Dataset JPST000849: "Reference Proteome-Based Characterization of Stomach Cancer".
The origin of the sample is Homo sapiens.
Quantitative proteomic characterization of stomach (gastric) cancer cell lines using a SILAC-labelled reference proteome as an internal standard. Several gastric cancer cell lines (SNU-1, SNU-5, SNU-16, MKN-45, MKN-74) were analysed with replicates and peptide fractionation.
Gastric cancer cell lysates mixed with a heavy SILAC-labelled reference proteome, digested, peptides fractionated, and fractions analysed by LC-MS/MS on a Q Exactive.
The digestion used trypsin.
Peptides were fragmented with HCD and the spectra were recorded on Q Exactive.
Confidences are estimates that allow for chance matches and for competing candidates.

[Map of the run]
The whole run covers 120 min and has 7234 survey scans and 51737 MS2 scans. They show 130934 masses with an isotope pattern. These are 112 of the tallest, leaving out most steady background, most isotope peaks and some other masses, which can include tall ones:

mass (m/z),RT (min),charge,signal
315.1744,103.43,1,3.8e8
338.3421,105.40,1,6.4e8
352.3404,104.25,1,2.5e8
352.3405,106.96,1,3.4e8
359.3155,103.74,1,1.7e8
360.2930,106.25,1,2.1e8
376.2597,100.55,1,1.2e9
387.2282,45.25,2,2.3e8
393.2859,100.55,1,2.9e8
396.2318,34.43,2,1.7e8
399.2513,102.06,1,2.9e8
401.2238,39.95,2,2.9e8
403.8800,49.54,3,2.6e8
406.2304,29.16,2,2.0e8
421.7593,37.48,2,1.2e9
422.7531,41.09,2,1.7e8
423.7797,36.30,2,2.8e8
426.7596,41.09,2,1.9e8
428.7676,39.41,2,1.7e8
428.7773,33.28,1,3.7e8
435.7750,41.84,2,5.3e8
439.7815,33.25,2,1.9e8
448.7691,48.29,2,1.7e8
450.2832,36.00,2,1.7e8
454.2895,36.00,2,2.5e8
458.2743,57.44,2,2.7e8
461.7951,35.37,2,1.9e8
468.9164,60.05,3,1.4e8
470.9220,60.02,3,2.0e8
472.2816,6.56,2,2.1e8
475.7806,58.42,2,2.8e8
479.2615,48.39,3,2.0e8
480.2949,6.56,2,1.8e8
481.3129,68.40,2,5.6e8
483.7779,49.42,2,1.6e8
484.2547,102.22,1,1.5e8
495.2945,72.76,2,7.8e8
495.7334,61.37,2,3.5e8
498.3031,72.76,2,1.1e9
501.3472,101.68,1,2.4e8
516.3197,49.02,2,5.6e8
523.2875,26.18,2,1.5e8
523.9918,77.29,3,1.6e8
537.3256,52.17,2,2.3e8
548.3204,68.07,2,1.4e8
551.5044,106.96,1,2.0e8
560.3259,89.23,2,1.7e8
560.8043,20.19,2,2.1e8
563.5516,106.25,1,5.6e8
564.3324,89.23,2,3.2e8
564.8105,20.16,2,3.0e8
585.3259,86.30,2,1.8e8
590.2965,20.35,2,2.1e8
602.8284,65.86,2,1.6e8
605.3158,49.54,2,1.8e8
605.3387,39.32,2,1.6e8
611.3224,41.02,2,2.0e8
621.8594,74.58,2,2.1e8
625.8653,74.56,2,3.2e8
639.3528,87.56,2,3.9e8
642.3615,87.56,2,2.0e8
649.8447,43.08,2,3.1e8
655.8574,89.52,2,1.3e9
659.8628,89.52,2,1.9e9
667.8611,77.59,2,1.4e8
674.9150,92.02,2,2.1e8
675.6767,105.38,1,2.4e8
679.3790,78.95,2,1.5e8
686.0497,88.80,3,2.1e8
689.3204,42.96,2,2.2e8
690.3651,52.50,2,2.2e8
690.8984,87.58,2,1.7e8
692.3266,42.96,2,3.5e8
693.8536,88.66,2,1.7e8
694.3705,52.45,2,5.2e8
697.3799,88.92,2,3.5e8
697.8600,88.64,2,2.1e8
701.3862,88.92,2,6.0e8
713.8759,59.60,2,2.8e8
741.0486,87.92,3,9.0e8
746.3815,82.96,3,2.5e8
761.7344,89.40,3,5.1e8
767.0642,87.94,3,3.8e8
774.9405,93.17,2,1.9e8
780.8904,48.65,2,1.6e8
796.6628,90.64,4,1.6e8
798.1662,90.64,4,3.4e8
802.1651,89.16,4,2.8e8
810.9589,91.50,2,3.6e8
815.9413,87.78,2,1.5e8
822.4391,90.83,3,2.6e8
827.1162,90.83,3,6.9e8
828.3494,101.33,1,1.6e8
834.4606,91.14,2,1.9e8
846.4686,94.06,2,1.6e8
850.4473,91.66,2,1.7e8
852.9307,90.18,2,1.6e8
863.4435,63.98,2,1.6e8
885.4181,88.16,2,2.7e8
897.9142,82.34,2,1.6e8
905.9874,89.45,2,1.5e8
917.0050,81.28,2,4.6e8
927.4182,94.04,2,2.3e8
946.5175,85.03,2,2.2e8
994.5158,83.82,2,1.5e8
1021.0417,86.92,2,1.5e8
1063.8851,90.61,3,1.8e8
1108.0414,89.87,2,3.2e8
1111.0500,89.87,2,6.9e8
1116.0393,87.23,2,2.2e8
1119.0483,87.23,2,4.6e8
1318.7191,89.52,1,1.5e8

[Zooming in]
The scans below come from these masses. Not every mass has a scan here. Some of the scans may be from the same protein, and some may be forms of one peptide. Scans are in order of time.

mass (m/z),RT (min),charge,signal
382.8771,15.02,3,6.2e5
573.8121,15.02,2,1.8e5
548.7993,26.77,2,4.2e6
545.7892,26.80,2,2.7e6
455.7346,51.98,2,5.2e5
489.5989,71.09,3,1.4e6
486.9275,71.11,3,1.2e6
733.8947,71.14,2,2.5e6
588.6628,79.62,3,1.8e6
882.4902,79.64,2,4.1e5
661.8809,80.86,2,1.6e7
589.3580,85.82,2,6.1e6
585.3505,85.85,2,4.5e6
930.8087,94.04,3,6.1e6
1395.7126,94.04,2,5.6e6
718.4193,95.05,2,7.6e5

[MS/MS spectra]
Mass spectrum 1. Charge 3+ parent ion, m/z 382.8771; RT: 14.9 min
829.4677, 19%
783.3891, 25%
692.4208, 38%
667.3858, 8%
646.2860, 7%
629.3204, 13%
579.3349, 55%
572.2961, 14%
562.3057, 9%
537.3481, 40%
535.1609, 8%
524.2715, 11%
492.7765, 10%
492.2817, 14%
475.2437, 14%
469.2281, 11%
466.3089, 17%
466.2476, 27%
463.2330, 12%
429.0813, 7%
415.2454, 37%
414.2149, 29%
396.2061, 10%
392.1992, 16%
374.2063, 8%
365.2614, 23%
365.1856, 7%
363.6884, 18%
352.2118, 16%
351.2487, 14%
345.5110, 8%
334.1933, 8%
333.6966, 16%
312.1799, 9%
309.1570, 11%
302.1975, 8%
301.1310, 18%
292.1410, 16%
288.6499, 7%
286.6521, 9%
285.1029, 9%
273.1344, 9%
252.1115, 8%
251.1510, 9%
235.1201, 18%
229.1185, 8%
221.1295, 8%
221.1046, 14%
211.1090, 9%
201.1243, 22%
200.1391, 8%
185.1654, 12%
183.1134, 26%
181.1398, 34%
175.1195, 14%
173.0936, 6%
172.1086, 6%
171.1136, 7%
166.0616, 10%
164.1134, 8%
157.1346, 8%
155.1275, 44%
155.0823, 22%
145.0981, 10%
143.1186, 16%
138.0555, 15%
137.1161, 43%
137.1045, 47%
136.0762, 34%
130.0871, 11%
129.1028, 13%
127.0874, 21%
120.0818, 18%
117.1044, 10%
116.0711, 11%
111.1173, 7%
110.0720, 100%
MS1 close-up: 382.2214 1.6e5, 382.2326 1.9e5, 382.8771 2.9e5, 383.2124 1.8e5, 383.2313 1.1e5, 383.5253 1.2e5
Fragment matches: 181.1398 is y1 | 466.2476 is y4 | 579.3349 is y5 | 692.4208 is y6 | 829.4677 is y7 | 415.2454 is y7++ | 524.2715 is y9++ | 171.1136 is b2 | 164.1134 is y1-NH3 | 334.1933 is y3-H2O | 562.3057 is y5-NH3 | 492.2817 is y9-CH4SO++ | 143.1186 is a2 | 469.2281 is int(AM(+15.99)HI) | 110.0720 is H immonium
Potential peptides:
1. VAM(+15.99)HILNNGR(+6.02)	0.99
Source protein: Very long-chain specific acyl-CoA dehydrogenase, mitochondrial (ACADVL, P49748)

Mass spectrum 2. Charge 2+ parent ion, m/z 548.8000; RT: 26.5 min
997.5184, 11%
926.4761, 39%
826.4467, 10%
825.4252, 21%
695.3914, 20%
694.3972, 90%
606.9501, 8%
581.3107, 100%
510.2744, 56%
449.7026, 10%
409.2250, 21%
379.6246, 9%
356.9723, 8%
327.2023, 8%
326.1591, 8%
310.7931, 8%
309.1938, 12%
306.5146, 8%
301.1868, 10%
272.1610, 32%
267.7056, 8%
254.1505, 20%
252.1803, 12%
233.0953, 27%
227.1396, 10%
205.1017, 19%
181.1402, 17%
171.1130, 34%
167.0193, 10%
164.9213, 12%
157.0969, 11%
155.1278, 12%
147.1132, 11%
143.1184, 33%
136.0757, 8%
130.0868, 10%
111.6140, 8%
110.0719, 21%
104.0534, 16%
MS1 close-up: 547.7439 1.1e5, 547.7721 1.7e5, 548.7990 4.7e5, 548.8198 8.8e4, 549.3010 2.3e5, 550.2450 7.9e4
Fragment matches: 181.1402 is y1 | 409.2250 is y4 | 510.2744 is y5 | 581.3107 is y6 | 694.3972 is y7 | 825.4252 is y8 | 926.4761 is y9 | 997.5184 is y10 | 171.1130 is b2 | 272.1610 is b3 | 254.1505 is b3-H2O | 143.1184 is a2 | 205.1017 is int(TM-CO) | 233.0953 is int(TM) | 104.0534 is M immonium
Potential peptides:
1. VATMLATGGNR(+6.02)	0.99
Source protein: Growth hormone-inducible transmembrane protein (GHITM, Q9H3K2)

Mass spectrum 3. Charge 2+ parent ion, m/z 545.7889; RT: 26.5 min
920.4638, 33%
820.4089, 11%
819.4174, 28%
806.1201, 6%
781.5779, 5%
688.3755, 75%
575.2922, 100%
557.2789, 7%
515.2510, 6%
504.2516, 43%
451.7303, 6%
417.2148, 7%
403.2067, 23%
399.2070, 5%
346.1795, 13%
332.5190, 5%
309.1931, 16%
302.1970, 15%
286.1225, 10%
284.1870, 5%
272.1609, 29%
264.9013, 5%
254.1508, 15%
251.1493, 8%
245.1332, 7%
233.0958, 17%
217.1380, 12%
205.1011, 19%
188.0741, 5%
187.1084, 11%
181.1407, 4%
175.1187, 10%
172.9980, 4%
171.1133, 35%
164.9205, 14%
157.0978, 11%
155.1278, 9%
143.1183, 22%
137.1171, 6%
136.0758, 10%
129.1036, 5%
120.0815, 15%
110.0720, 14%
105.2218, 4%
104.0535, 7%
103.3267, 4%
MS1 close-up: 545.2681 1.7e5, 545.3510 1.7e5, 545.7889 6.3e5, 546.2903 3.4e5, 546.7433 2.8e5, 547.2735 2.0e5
Relative to scan 2, this peptide measures about 6.02 Da lighter. The peaks in common include that scan's b2 and b3. Shifted by that mass: scan 2's y1 to 175.1187, y5 to 504.2516, y6 to 575.2922, y8 to 819.4174, y9 to 920.4638.
Fragment matches: 175.1187 is y1 | 346.1795 is y3 | 504.2516 is y5 | 575.2922 is y6 | 819.4174 is y8 | 920.4638 is y9 | 171.1133 is b2 | 272.1609 is b3 | 403.2067 is b4 | 688.3755 is b7 | 557.2789 is y6-H2O | 451.7303 is y9-H2O++ | 254.1508 is b3-H2O | 143.1183 is a2 | 205.1011 is int(TM-CO) | 217.1380 is int(ML-CO) | 233.0958 is int(TM) | 245.1332 is int(ML) | 417.2148 is int(ATML) | 104.0535 is M immonium
Potential peptides:
1. VATMLATGGNR	0.99
Source protein: Growth hormone-inducible transmembrane protein (GHITM, Q9H3K2)

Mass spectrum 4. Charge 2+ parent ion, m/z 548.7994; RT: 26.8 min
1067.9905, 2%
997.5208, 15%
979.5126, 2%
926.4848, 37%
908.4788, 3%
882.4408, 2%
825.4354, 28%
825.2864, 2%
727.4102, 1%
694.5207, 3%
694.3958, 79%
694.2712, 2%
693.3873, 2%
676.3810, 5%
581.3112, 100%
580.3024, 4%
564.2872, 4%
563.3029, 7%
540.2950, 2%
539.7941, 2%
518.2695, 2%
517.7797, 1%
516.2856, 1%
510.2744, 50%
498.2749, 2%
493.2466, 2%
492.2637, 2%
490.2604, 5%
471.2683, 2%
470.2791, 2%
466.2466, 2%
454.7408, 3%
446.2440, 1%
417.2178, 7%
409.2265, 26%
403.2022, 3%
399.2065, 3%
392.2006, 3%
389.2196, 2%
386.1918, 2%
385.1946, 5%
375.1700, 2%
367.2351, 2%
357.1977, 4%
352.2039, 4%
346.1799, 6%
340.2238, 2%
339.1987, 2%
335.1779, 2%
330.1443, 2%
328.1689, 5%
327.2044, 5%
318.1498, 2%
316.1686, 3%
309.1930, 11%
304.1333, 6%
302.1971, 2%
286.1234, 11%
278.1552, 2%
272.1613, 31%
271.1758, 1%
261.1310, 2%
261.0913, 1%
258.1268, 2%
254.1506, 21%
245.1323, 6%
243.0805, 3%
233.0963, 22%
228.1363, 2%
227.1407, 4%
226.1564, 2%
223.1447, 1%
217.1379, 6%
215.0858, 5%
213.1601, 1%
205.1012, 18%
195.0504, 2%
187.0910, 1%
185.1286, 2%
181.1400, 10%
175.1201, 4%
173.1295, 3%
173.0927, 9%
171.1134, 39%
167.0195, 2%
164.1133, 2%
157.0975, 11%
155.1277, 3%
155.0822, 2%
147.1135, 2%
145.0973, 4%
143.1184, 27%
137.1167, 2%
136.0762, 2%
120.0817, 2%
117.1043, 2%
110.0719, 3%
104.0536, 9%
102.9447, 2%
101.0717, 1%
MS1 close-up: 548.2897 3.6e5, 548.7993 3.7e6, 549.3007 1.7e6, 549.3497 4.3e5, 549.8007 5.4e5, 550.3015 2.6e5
The same precursor as scan 2 and at about the same time. Shared peaks include that scan's y1, y4, y5, y6, y7, y8, y9 and y10.
Fragment matches: 181.1400 is y1 | 352.2039 is y3 | 409.2265 is y4 | 510.2744 is y5 | 581.3112 is y6 | 694.3958 is y7 | 825.4354 is y8 | 926.4848 is y9 | 997.5208 is y10 | 171.1134 is b2 | 272.1613 is b3 | 403.2022 is b4 | 516.2856 is b5 | 164.1133 is y1-NH3 | 278.1552 is y2-NH3 | 335.1779 is y3-NH3 | 392.2006 is y4-NH3 | 492.2637 is y5-H2O | 493.2466 is y5-NH3 | 563.3029 is y6-H2O | 564.2872 is y6-NH3 | 676.3810 is y7-H2O | 908.4788 is y9-H2O | 454.7408 is y9-H2O++ | 979.5126 is y10-H2O | 490.2604 is y10-H2O++ | 254.1506 is b3-H2O | 385.1946 is b4-H2O | 498.2749 is b5-H2O | 143.1184 is a2 | 539.7941 is parent-H2O++ | 145.0973 is int(AT-CO) | 155.0822 is int(AT-H2O) | 173.0927 is int(AT) | 185.1286 is int(LA) | 205.1012 is int(TM-CO) | 215.0858 is int(TM-H2O) | 217.1379 is int(ML-CO) | 233.0963 is int(TM) | 245.1323 is int(ML) | 286.1234 is int(ATM-H2O) | 304.1333 is int(ATM) | 316.1686 is int(MLA) | 328.1689 is int(TML-H2O) | 330.1443 is int(TGGN) | 346.1799 is int(TML) | 417.2178 is int(ATML) | 104.0536 is M immonium | 540.2950 is parent-H2O++ isotope
Potential peptides:
1. VATMLATGGNR(+6.02)	0.99
Source protein: Growth hormone-inducible transmembrane protein (GHITM, Q9H3K2)

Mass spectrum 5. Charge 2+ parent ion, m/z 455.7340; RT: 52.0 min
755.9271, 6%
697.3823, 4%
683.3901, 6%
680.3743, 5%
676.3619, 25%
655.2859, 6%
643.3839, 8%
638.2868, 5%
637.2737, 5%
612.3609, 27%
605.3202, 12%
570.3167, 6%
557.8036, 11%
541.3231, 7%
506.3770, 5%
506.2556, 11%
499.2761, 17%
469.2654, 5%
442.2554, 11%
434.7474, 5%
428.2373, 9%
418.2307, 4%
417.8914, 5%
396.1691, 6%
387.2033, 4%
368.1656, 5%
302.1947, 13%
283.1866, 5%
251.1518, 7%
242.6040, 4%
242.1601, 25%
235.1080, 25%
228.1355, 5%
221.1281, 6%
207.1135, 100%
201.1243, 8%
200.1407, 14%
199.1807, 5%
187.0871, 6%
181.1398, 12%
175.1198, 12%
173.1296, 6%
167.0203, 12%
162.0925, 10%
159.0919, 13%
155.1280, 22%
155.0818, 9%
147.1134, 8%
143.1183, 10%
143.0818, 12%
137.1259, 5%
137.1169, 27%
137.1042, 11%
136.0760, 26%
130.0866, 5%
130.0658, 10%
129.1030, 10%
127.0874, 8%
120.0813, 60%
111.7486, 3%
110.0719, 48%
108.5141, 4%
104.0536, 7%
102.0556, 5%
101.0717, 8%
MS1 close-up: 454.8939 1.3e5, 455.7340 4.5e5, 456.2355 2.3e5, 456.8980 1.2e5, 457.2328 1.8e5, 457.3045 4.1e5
Fragment matches: 155.1280 is y1 | 302.1947 is y2 | 506.2556 is y4 | 605.3202 is y5 | 676.3619 is y6 | 235.1080 is b2 | 137.1169 is y1-H2O | 442.2554 is y4-CH4SO | 541.3231 is y5-CH4SO | 612.3609 is y6-CH4SO | 387.2033 is b4-H2O | 207.1135 is a2 | 228.1355 is int(AVG) | 104.0536 is M immonium | 120.0813 is F immonium
Potential peptides:
1. SFAVGM(+15.99)FK(+8.01)	0.99
Source protein: Very long-chain specific acyl-CoA dehydrogenase, mitochondrial (ACADVL, P49748)

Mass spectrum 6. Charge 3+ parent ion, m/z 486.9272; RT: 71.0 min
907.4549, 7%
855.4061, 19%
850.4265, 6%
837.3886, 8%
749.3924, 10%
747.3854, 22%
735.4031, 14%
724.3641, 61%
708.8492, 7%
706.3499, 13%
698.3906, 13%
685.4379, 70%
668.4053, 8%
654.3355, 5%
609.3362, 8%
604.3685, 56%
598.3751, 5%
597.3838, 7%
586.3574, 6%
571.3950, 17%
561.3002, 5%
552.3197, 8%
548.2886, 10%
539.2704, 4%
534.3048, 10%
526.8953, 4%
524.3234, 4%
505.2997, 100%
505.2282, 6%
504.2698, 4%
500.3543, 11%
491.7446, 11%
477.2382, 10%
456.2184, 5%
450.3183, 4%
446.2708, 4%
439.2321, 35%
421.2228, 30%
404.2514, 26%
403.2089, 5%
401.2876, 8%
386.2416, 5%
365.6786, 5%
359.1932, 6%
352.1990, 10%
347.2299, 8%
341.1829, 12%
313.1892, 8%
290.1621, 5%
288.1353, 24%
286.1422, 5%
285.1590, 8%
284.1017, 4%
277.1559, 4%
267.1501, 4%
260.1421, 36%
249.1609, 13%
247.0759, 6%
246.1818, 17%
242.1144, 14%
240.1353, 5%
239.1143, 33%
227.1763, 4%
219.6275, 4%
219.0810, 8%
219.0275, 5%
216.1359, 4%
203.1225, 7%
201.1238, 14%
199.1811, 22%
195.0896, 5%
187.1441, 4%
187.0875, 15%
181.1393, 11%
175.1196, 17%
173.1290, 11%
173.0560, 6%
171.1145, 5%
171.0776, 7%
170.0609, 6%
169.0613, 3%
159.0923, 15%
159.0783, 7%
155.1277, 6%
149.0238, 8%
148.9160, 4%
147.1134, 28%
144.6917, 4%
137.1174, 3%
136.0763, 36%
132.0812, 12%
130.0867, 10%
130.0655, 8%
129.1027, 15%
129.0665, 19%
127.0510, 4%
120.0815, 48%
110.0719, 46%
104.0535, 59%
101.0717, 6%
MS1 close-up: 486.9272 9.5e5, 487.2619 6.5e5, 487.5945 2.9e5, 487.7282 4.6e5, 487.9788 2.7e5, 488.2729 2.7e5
Fragment matches: 147.1134 is y1 | 246.1818 is y2 | 347.2299 is y3 | 404.2514 is y4 | 505.2997 is y5 | 604.3685 is y6 | 735.4031 is y7 | 907.4549 is y9 | 239.1143 is b2 | 352.1990 is b3 | 439.2321 is b4 | 552.3197 is b5 | 609.3362 is b6 | 724.3641 is b7 | 855.4061 is b8 | 129.1027 is y1-H2O | 130.0867 is y1-NH3 | 386.2416 is y4-H2O | 586.3574 is y6-H2O | 421.2228 is b4-H2O | 534.3048 is b5-H2O | 706.3499 is b7-H2O | 837.3886 is b8-H2O | 524.3234 is a5 | 159.0783 is int(TG) | 171.1145 is int(IG) | 173.0560 is int(GD) | 173.1290 is int(LS-CO) | 201.1238 is int(LS) | 219.0810 is int(DM-CO) | 247.0759 is int(DM) | 286.1422 is int(IGD) | 359.1932 is int(VTGT) | 104.0535 is M immonium | 110.0719 is H immonium
Potential peptides:
1. HTLSIGDMVTGTVK	0.99
Source protein: Protein RRP5 homolog (PDCD11, Q14690)

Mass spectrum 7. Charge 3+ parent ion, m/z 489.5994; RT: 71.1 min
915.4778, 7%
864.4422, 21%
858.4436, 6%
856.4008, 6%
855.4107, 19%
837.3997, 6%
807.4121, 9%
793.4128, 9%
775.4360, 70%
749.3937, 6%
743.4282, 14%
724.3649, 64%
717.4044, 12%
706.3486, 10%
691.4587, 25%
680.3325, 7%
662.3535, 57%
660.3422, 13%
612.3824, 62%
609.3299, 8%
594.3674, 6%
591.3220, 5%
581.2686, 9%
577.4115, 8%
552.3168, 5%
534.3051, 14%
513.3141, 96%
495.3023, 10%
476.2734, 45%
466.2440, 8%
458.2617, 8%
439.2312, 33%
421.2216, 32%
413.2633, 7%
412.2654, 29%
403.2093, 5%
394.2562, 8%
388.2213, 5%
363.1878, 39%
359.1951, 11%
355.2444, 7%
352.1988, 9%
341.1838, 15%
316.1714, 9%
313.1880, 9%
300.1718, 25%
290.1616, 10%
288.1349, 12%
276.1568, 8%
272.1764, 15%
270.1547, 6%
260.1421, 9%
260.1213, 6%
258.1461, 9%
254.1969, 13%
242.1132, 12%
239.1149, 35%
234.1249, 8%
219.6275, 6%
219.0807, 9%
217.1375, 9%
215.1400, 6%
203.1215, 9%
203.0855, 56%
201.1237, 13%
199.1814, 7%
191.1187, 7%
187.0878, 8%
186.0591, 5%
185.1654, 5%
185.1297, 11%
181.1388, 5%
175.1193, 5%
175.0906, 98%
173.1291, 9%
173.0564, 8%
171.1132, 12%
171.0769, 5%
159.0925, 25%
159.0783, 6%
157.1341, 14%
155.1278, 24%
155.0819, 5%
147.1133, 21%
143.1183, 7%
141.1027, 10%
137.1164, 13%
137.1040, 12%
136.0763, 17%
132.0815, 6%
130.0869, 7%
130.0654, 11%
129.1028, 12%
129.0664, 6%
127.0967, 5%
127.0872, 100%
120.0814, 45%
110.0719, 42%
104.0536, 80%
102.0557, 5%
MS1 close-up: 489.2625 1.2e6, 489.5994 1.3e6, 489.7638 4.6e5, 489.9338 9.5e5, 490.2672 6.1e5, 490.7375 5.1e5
Against scan 6, the neutral mass is about 8.02 Da heavier. Recurring here: scan 6's b2, b3, b4, b5, b7 and b8. Shifted by that mass: that scan's y1 to 155.1278, y2 to 254.1969, y3 to 355.2444, y4 to 412.2654, y5 to 513.3141.
Fragment matches: 155.1278 is y1 | 254.1969 is y2 | 355.2444 is y3 | 412.2654 is y4 | 513.3141 is y5 | 612.3824 is y6 | 743.4282 is y7 | 858.4436 is y8 | 915.4778 is y9 | 239.1149 is b2 | 352.1988 is b3 | 439.2312 is b4 | 552.3168 is b5 | 724.3649 is b7 | 855.4107 is b8 | 137.1164 is y1-H2O | 394.2562 is y4-H2O | 495.3023 is y5-H2O | 594.3674 is y6-H2O | 421.2216 is b4-H2O | 534.3051 is b5-H2O | 591.3220 is b6-H2O | 706.3486 is b7-H2O | 837.3997 is b8-H2O | 258.1461 is int(SIG) | 359.1951 is int(VTGT) | 104.0536 is M immonium | 110.0719 is H immonium
Potential peptides:
1. HTLSIGDMVTGTVK(+8.01)	0.99
Source protein: Protein RRP5 homolog (PDCD11, Q14690)

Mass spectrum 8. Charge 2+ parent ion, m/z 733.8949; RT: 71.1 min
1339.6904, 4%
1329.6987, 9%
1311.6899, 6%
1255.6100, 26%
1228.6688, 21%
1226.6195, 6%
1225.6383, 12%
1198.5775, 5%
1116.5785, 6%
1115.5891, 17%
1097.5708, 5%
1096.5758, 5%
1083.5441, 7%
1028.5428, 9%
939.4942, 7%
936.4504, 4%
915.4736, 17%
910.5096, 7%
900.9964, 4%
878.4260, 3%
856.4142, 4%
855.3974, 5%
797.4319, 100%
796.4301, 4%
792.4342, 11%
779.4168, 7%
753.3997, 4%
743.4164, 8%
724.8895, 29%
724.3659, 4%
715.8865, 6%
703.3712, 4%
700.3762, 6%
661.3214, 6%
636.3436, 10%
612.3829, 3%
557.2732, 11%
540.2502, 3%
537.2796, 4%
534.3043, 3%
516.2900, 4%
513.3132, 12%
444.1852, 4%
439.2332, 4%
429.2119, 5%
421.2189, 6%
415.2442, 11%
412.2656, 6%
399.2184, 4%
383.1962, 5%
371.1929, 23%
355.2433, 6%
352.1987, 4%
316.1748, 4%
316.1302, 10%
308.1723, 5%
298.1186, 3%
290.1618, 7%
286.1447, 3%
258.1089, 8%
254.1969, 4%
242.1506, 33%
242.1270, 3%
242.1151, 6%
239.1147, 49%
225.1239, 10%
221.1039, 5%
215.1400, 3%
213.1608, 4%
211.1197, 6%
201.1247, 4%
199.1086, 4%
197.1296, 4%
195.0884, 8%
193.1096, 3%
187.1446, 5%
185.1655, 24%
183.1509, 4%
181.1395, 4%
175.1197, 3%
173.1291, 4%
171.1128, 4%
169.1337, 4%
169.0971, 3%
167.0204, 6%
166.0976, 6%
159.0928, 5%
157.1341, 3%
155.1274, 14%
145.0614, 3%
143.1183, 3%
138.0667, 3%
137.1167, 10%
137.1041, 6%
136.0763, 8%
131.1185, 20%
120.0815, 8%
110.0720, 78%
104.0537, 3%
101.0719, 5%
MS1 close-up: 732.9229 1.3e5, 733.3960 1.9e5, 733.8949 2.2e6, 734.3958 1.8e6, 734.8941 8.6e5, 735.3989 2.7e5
Same neutral mass as scan 7, in a different charge state and at about the same time. Shared peaks include scan 7's y1, y2, y3, y4, y5, y6, y7 and y9.
Fragment matches: 155.1274 is y1 | 254.1969 is y2 | 355.2433 is y3 | 412.2656 is y4 | 513.3132 is y5 | 612.3829 is y6 | 743.4164 is y7 | 915.4736 is y9 | 1028.5428 is y10 | 1115.5891 is y11 | 1228.6688 is y12 | 239.1147 is b2 | 352.1987 is b3 | 439.2332 is b4 | 724.3659 is b7 | 855.3974 is b8 | 137.1167 is y1-H2O | 1097.5708 is y11-H2O | 221.1039 is b2-H2O | 421.2189 is b4-H2O | 534.3043 is b5-H2O | 211.1197 is a2 | 724.8895 is parent-H2O++ | 104.0537 is M immonium | 110.0720 is H immonium
Potential peptides:
1. HTLSIGDMVTGTVK(+8.01)	0.99
Source protein: Protein RRP5 homolog (PDCD11, Q14690)

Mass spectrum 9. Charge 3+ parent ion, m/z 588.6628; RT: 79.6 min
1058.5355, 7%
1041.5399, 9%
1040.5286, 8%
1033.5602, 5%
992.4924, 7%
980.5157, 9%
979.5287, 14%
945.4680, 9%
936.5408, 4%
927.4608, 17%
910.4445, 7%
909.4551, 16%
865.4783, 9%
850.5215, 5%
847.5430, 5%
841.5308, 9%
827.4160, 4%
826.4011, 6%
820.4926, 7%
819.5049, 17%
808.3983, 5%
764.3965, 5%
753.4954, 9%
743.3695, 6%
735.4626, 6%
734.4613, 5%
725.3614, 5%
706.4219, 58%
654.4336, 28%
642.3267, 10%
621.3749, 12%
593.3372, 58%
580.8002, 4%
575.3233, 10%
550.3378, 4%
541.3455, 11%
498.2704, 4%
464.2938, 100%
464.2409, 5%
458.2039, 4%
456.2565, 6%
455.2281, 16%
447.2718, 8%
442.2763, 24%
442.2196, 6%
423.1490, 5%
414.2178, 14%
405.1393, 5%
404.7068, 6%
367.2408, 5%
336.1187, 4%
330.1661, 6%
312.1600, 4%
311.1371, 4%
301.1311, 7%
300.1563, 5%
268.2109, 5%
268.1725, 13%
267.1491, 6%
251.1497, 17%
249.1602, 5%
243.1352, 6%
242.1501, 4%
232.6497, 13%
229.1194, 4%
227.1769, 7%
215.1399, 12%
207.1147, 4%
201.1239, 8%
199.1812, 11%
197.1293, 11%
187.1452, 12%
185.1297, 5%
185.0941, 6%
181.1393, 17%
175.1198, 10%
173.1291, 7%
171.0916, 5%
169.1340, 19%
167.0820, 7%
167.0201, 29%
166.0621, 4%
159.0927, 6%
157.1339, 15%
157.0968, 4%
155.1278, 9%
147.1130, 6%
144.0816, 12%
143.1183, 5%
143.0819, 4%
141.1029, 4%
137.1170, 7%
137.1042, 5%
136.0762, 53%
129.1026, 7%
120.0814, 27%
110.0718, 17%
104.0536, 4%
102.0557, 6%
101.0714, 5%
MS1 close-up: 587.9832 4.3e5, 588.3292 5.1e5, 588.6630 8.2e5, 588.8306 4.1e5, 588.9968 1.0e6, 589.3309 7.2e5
Fragment matches: 181.1393 is y1 | 268.1725 is y2 | 367.2408 is y3 | 464.2938 is y4 | 232.6497 is y4++ | 593.3372 is y5 | 706.4219 is y6 | 819.5049 is y7 | 251.1497 is b2 | 414.2178 is b3 | 642.3267 is b5 | 743.3695 is b6 | 945.4680 is b8 | 175.1198 is y3-H2O++ | 447.2718 is y4-NH3 | 575.3233 is y5-H2O | 725.3614 is b6-H2O | 927.4608 is b8-H2O | 169.1340 is int(PV-CO) | 187.1452 is int(TL-CO) | 197.1293 is int(PV) | 199.1812 is int(LI-CO) | 201.1239 is int(LD-CO) | 215.1399 is int(TL) | 227.1769 is int(LI) | 229.1194 is int(LD) | 243.1352 is int(IE) | 301.1311 is int(HY) | 330.1661 is int(LDT) | 102.0557 is E immonium | 110.0718 is H immonium | 136.0762 is Y immonium
Potential peptides:
1. IHYLDTTTLIEPVSR(+6.02)	0.99
Source protein: Adapter molecule crk (CRK, P46108)

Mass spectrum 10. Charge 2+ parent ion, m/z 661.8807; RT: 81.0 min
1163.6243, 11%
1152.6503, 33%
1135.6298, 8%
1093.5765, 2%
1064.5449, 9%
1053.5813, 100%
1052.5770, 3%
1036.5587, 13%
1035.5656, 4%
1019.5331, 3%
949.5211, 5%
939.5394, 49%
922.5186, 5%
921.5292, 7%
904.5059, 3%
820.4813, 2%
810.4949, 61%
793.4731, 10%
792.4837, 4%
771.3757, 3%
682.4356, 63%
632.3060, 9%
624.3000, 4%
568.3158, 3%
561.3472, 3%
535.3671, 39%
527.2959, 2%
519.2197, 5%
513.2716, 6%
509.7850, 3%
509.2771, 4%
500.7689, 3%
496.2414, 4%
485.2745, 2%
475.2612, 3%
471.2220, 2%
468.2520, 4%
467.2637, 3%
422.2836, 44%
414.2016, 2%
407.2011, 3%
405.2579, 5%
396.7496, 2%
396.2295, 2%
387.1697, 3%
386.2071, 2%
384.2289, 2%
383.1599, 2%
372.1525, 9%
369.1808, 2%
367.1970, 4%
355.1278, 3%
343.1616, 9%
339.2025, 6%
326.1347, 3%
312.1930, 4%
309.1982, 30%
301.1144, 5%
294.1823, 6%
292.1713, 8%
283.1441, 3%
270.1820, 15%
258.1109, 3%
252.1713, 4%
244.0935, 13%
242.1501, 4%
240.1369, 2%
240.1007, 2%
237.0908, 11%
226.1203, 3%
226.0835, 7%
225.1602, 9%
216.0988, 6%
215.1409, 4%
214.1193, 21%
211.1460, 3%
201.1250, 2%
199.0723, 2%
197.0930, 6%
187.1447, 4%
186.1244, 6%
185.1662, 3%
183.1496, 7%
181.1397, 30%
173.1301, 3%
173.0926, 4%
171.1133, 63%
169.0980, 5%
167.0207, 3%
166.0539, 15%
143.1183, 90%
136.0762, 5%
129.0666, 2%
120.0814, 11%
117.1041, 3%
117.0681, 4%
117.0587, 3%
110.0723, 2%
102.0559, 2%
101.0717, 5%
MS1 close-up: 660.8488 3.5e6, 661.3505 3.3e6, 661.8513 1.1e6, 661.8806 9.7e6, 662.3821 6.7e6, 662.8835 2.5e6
Fragment matches: 181.1397 is y1 | 309.1982 is y2 | 422.2836 is y3 | 535.3671 is y4 | 682.4356 is y5 | 810.4949 is y6 | 939.5394 is y7 | 1053.5813 is y8 | 527.2959 is y8++ | 1152.6503 is y9 | 171.1133 is b2 | 270.1820 is b3 | 384.2289 is b4 | 513.2716 is b5 | 292.1713 is y2-NH3 | 405.2579 is y3-NH3 | 793.4731 is y6-NH3 | 921.5292 is y7-H2O | 922.5186 is y7-NH3 | 1035.5656 is y8-H2O | 1036.5587 is y8-NH3 | 1135.6298 is y9-NH3 | 568.3158 is y9-NH3++ | 252.1713 is b3-H2O | 367.1970 is b4-NH3 | 496.2414 is b5-NH3 | 624.3000 is b6-NH3 | 771.3757 is b7-NH3 | 143.1183 is a2 | 485.2745 is a5 | 186.1244 is int(VN-CO) | 214.1193 is int(VN) | 216.0988 is int(NE-CO) | 226.0835 is int(NE-H2O) | 240.1007 is int(EQ-H2O) | 242.1501 is int(LQ) | 244.0935 is int(NE) | 258.1109 is int(EQ) | 343.1616 is int(VNE) | 372.1525 is int(NEQ) | 471.2220 is int(VNEQ) | 519.2197 is int(NEQF) | 101.0717 is Q immonium | 102.0559 is E immonium | 120.0814 is F immonium
Potential peptides:
1. GIVNEQFLLQR(+6.02)	0.99
Source protein: Very long-chain specific acyl-CoA dehydrogenase, mitochondrial (ACADVL, P49748)

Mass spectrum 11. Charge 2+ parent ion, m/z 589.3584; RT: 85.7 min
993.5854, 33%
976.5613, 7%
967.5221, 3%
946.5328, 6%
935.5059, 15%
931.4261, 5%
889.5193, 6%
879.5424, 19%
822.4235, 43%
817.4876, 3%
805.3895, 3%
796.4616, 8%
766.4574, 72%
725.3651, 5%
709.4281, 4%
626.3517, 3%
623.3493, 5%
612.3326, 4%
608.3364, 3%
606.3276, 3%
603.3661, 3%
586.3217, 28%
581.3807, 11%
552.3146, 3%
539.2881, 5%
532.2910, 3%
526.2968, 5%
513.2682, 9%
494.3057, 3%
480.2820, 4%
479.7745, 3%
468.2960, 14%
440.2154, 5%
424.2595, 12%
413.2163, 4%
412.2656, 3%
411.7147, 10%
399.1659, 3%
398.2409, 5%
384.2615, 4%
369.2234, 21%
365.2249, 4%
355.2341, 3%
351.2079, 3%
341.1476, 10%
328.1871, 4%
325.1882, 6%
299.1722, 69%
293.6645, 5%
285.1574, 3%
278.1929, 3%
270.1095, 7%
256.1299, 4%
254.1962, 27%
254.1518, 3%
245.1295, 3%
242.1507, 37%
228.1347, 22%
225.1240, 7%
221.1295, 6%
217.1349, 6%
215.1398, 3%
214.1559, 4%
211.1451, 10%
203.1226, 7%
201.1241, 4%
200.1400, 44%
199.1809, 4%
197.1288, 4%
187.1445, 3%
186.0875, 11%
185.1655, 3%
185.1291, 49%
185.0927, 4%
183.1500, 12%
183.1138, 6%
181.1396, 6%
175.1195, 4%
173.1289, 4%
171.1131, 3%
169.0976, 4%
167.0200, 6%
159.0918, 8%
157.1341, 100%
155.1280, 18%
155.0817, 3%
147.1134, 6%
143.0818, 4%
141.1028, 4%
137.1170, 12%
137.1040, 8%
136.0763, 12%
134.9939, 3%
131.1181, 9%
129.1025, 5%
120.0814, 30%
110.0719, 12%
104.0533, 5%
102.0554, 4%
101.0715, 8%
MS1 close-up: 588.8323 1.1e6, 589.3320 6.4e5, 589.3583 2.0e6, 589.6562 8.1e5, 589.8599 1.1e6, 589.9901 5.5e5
Fragment matches: 155.1280 is y1 | 254.1962 is y2 | 369.2234 is y3 | 468.2960 is y4 | 581.3807 is y5 | 766.4574 is y7 | 879.5424 is y8 | 993.5854 is y9 | 185.1291 is b2 | 299.1722 is b3 | 137.1170 is y1-H2O | 976.5613 is y9-NH3 | 157.1341 is a2 | 171.1131 is int(IG) | 186.0875 is int(GQ) | 200.1400 is int(IN-CO) | 214.1559 is int(QL-CO) | 228.1347 is int(IN) | 242.1507 is int(QL) | 285.1574 is int(NIG) | 328.1871 is int(LVD) | 398.2409 is int(INIG) | 413.2163 is int(NIGQ) | 101.0715 is Q immonium
Potential peptides:
1. AINIGQLVDVK(+8.01)	0.99
Source protein: Protein RRP5 homolog (PDCD11, Q14690)

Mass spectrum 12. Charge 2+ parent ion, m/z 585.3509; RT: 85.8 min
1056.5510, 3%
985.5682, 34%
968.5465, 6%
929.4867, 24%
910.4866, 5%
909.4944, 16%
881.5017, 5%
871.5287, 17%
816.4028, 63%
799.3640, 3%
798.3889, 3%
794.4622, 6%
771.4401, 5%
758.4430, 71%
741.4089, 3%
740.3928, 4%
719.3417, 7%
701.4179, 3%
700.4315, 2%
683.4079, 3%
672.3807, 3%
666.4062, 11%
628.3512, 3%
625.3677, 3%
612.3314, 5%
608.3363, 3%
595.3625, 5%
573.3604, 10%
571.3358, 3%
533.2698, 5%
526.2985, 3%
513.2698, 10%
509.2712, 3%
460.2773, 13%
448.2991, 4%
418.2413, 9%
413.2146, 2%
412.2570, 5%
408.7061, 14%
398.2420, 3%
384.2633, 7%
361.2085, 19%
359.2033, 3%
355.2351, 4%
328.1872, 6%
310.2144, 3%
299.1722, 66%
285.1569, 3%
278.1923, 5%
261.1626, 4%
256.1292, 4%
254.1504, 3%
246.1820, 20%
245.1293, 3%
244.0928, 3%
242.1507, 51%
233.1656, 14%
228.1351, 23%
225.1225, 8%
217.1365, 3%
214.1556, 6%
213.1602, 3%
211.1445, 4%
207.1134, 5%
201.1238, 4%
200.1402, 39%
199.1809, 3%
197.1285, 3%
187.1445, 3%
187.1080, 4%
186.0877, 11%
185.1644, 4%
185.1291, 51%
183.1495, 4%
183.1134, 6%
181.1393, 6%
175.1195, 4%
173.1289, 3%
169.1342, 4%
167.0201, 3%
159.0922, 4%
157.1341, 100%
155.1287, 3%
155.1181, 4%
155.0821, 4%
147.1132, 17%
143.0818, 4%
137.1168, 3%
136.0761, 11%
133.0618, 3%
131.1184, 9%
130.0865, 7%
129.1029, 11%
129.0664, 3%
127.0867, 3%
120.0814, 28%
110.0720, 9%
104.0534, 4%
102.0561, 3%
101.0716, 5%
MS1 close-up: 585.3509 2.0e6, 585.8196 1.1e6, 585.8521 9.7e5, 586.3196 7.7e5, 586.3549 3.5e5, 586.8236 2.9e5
Relative to scan 11, this peptide measures about 8.01 Da lighter. Recurring here: that scan's b2 and b3. Shifted by that mass: that scan's y1 to 147.1132, y2 to 246.1820, y3 to 361.2085, y4 to 460.2773, y5 to 573.3604.
Fragment matches: 147.1132 is y1 | 246.1820 is y2 | 361.2085 is y3 | 460.2773 is y4 | 573.3604 is y5 | 701.4179 is y6 | 758.4430 is y7 | 871.5287 is y8 | 985.5682 is y9 | 185.1291 is b2 | 299.1722 is b3 | 412.2570 is b4 | 129.1029 is y1-H2O | 130.0865 is y1-NH3 | 683.4079 is y6-H2O | 741.4089 is y7-NH3 | 968.5465 is y9-NH3 | 157.1341 is a2 | 384.2633 is a4 | 185.1644 is int(LV-CO) | 186.0877 is int(GQ) | 200.1402 is int(IN-CO) | 213.1602 is int(LV) | 228.1351 is int(IN) | 285.1569 is int(NIG) | 328.1872 is int(LVD) | 398.2420 is int(INIG) | 413.2146 is int(NIGQ) | 101.0716 is Q immonium
Potential peptides:
1. AINIGQLVDVK	0.99
Source protein: Protein RRP5 homolog (PDCD11, Q14690)
Likely interfering peptide: IQLPWDSVGR (2+, m/z 585.82): 175.1195 is y1 | 242.1507 is b2 | 355.2351 is b3 | 418.2413 is y4 | 533.2698 is y5 | 816.4028 is y7 | 929.4867 is y8

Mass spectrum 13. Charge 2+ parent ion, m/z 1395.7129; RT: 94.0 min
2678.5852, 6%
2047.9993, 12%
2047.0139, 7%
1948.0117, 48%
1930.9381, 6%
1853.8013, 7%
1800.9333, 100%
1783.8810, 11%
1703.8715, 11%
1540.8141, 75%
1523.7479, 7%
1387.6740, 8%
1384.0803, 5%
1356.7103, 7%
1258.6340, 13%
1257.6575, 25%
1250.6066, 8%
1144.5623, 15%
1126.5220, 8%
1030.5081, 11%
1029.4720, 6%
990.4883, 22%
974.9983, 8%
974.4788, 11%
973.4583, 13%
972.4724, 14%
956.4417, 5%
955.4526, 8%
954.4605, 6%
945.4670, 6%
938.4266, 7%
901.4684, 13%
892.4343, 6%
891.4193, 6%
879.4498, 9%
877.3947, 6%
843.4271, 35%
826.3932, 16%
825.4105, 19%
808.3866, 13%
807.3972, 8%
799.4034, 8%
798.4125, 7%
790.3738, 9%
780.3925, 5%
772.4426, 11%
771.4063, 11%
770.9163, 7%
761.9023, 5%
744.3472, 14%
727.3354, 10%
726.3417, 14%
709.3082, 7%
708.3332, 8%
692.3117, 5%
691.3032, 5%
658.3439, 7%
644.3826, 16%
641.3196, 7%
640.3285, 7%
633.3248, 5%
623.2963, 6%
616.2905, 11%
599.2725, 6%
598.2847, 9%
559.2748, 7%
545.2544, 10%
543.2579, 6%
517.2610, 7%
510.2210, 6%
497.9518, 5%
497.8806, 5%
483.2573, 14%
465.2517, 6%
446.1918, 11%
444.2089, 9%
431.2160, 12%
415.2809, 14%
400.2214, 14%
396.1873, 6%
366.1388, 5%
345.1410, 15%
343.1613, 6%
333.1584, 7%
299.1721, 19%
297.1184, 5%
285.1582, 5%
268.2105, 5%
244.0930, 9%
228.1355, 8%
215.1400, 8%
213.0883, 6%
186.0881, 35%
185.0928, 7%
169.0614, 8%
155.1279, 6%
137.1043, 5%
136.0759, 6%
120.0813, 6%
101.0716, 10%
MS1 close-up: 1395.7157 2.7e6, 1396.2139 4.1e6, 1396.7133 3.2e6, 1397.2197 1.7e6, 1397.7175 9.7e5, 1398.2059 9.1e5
Fragment matches: 155.1279 is y1 | 268.2105 is y2 | 415.2809 is y3 | 644.3826 is y5 | 772.4426 is y6 | 1144.5623 is y9 | 1257.6575 is y10 | 1356.7103 is y11 | 1540.8141 is y13 | 770.9163 is y13++ | 1703.8715 is y14 | 1800.9333 is y15 | 1948.0117 is y16 | 186.0881 is b2 | 299.1721 is b3 | 400.2214 is b4 | 616.2905 is b6 | 744.3472 is b7 | 843.4271 is b8 | 990.4883 is b9 | 1250.6066 is b11 | 761.9023 is y13-H2O++ | 1783.8810 is y15-NH3 | 1930.9381 is y16-NH3 | 169.0614 is b2-NH3 | 483.2573 is b5-H2O | 598.2847 is b6-H2O | 599.2725 is b6-NH3 | 726.3417 is b7-H2O | 727.3354 is b7-NH3 | 825.4105 is b8-H2O | 826.3932 is b8-NH3 | 972.4724 is b9-H2O | 973.4583 is b9-NH3 | 185.0928 is int(PS) | 215.1400 is int(LT) | 228.1355 is int(QV) | 244.0930 is int(DQ) | 343.1613 is int(DQV) | 345.1410 is int(TDQ) | 431.2160 is int(LTTD) | 444.2089 is int(TDQV) | 446.1918 is int(TTDQ) | 640.3285 is int(PSVLNE) | 101.0716 is Q immonium | 120.0813 is F immonium | 136.0759 is Y immonium
Potential peptides:
1. GQLTTDQVFPYPSVLNEEQTQFLK(+8.01)	0.99
Source protein: Very long-chain specific acyl-CoA dehydrogenase, mitochondrial (ACADVL, P49748)

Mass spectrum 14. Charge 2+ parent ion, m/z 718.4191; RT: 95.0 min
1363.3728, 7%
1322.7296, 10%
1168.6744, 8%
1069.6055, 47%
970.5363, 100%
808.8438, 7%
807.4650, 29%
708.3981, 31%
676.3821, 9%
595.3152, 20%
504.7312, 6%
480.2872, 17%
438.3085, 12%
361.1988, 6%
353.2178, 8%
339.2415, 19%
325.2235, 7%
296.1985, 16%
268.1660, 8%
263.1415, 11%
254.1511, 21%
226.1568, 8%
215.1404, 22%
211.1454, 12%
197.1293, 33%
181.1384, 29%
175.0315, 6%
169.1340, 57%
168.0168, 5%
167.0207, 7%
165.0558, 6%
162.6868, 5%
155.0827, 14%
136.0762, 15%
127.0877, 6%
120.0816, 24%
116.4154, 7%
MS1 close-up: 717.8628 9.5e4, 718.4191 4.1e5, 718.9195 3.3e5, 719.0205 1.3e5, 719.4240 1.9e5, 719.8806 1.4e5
Fragment matches: 181.1384 is y1 | 480.2872 is y4 | 595.3152 is y5 | 708.3981 is y6 | 807.4650 is y7 | 970.5363 is y8 | 1069.6055 is y9 | 1168.6744 is y10 | 1322.7296 is y12 | 268.1660 is b3 | 127.0877 is int(GP-CO) | 155.0827 is int(GP) | 169.1340 is int(PV-CO) | 197.1293 is int(PV) | 254.1511 is int(GPV) | 263.1415 is int(VY) | 296.1985 is int(PVV) | 353.2178 is int(GPVV) | 136.0762 is Y immonium
Potential peptides:
1. LGPVVYVLDLADR(+6.02)	0.99
Source protein: E3 ubiquitin-protein ligase MARCHF5 (MARCHF5, Q9NX47)

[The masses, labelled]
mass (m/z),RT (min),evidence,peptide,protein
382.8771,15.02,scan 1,VAM(+15.99)HILNNGR(+6.02),ACADVL
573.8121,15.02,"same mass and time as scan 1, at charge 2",VAM(+15.99)HILNNGR(+6.02),ACADVL
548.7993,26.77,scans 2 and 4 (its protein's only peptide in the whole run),VATMLATGGNR(+6.02),GHITM (rests on one peptide)
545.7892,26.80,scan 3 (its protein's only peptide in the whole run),VATMLATGGNR,GHITM (rests on one peptide)
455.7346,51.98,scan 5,SFAVGM(+15.99)FK(+8.01),ACADVL
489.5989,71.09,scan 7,HTLSIGDMVTGTVK(+8.01),PDCD11
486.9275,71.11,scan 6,HTLSIGDMVTGTVK,PDCD11
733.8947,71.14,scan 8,HTLSIGDMVTGTVK(+8.01),PDCD11
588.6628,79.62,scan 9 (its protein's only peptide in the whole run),IHYLDTTTLIEPVSR(+6.02),CRK (rests on one peptide)
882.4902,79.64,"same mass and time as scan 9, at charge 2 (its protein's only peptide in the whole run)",IHYLDTTTLIEPVSR(+6.02),CRK (rests on one peptide)
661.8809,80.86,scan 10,GIVNEQFLLQR(+6.02),ACADVL
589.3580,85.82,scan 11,AINIGQLVDVK(+8.01),PDCD11
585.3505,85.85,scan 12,AINIGQLVDVK,PDCD11
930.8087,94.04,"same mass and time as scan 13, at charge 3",GQLTTDQVFPYPSVLNEEQTQFLK(+8.01),ACADVL
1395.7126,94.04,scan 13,GQLTTDQVFPYPSVLNEEQTQFLK(+8.01),ACADVL
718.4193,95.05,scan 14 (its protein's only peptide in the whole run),LGPVVYVLDLADR(+6.02),MARCHF5 (rests on one peptide)

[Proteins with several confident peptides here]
- Scans 1, 5, 10 and 13: 4 peptides of Very long-chain specific acyl-CoA dehydrogenase, mitochondrial (ACADVL, P49748). These scans cover residues 72-103, 332-341 and 557-567 of its 655 residues.
- Scans 6, 7, 8, 11 and 12: 2 peptides of Protein RRP5 homolog (PDCD11, Q14690). These scans cover residues 632-642 and 1031-1044 of its 1871 residues.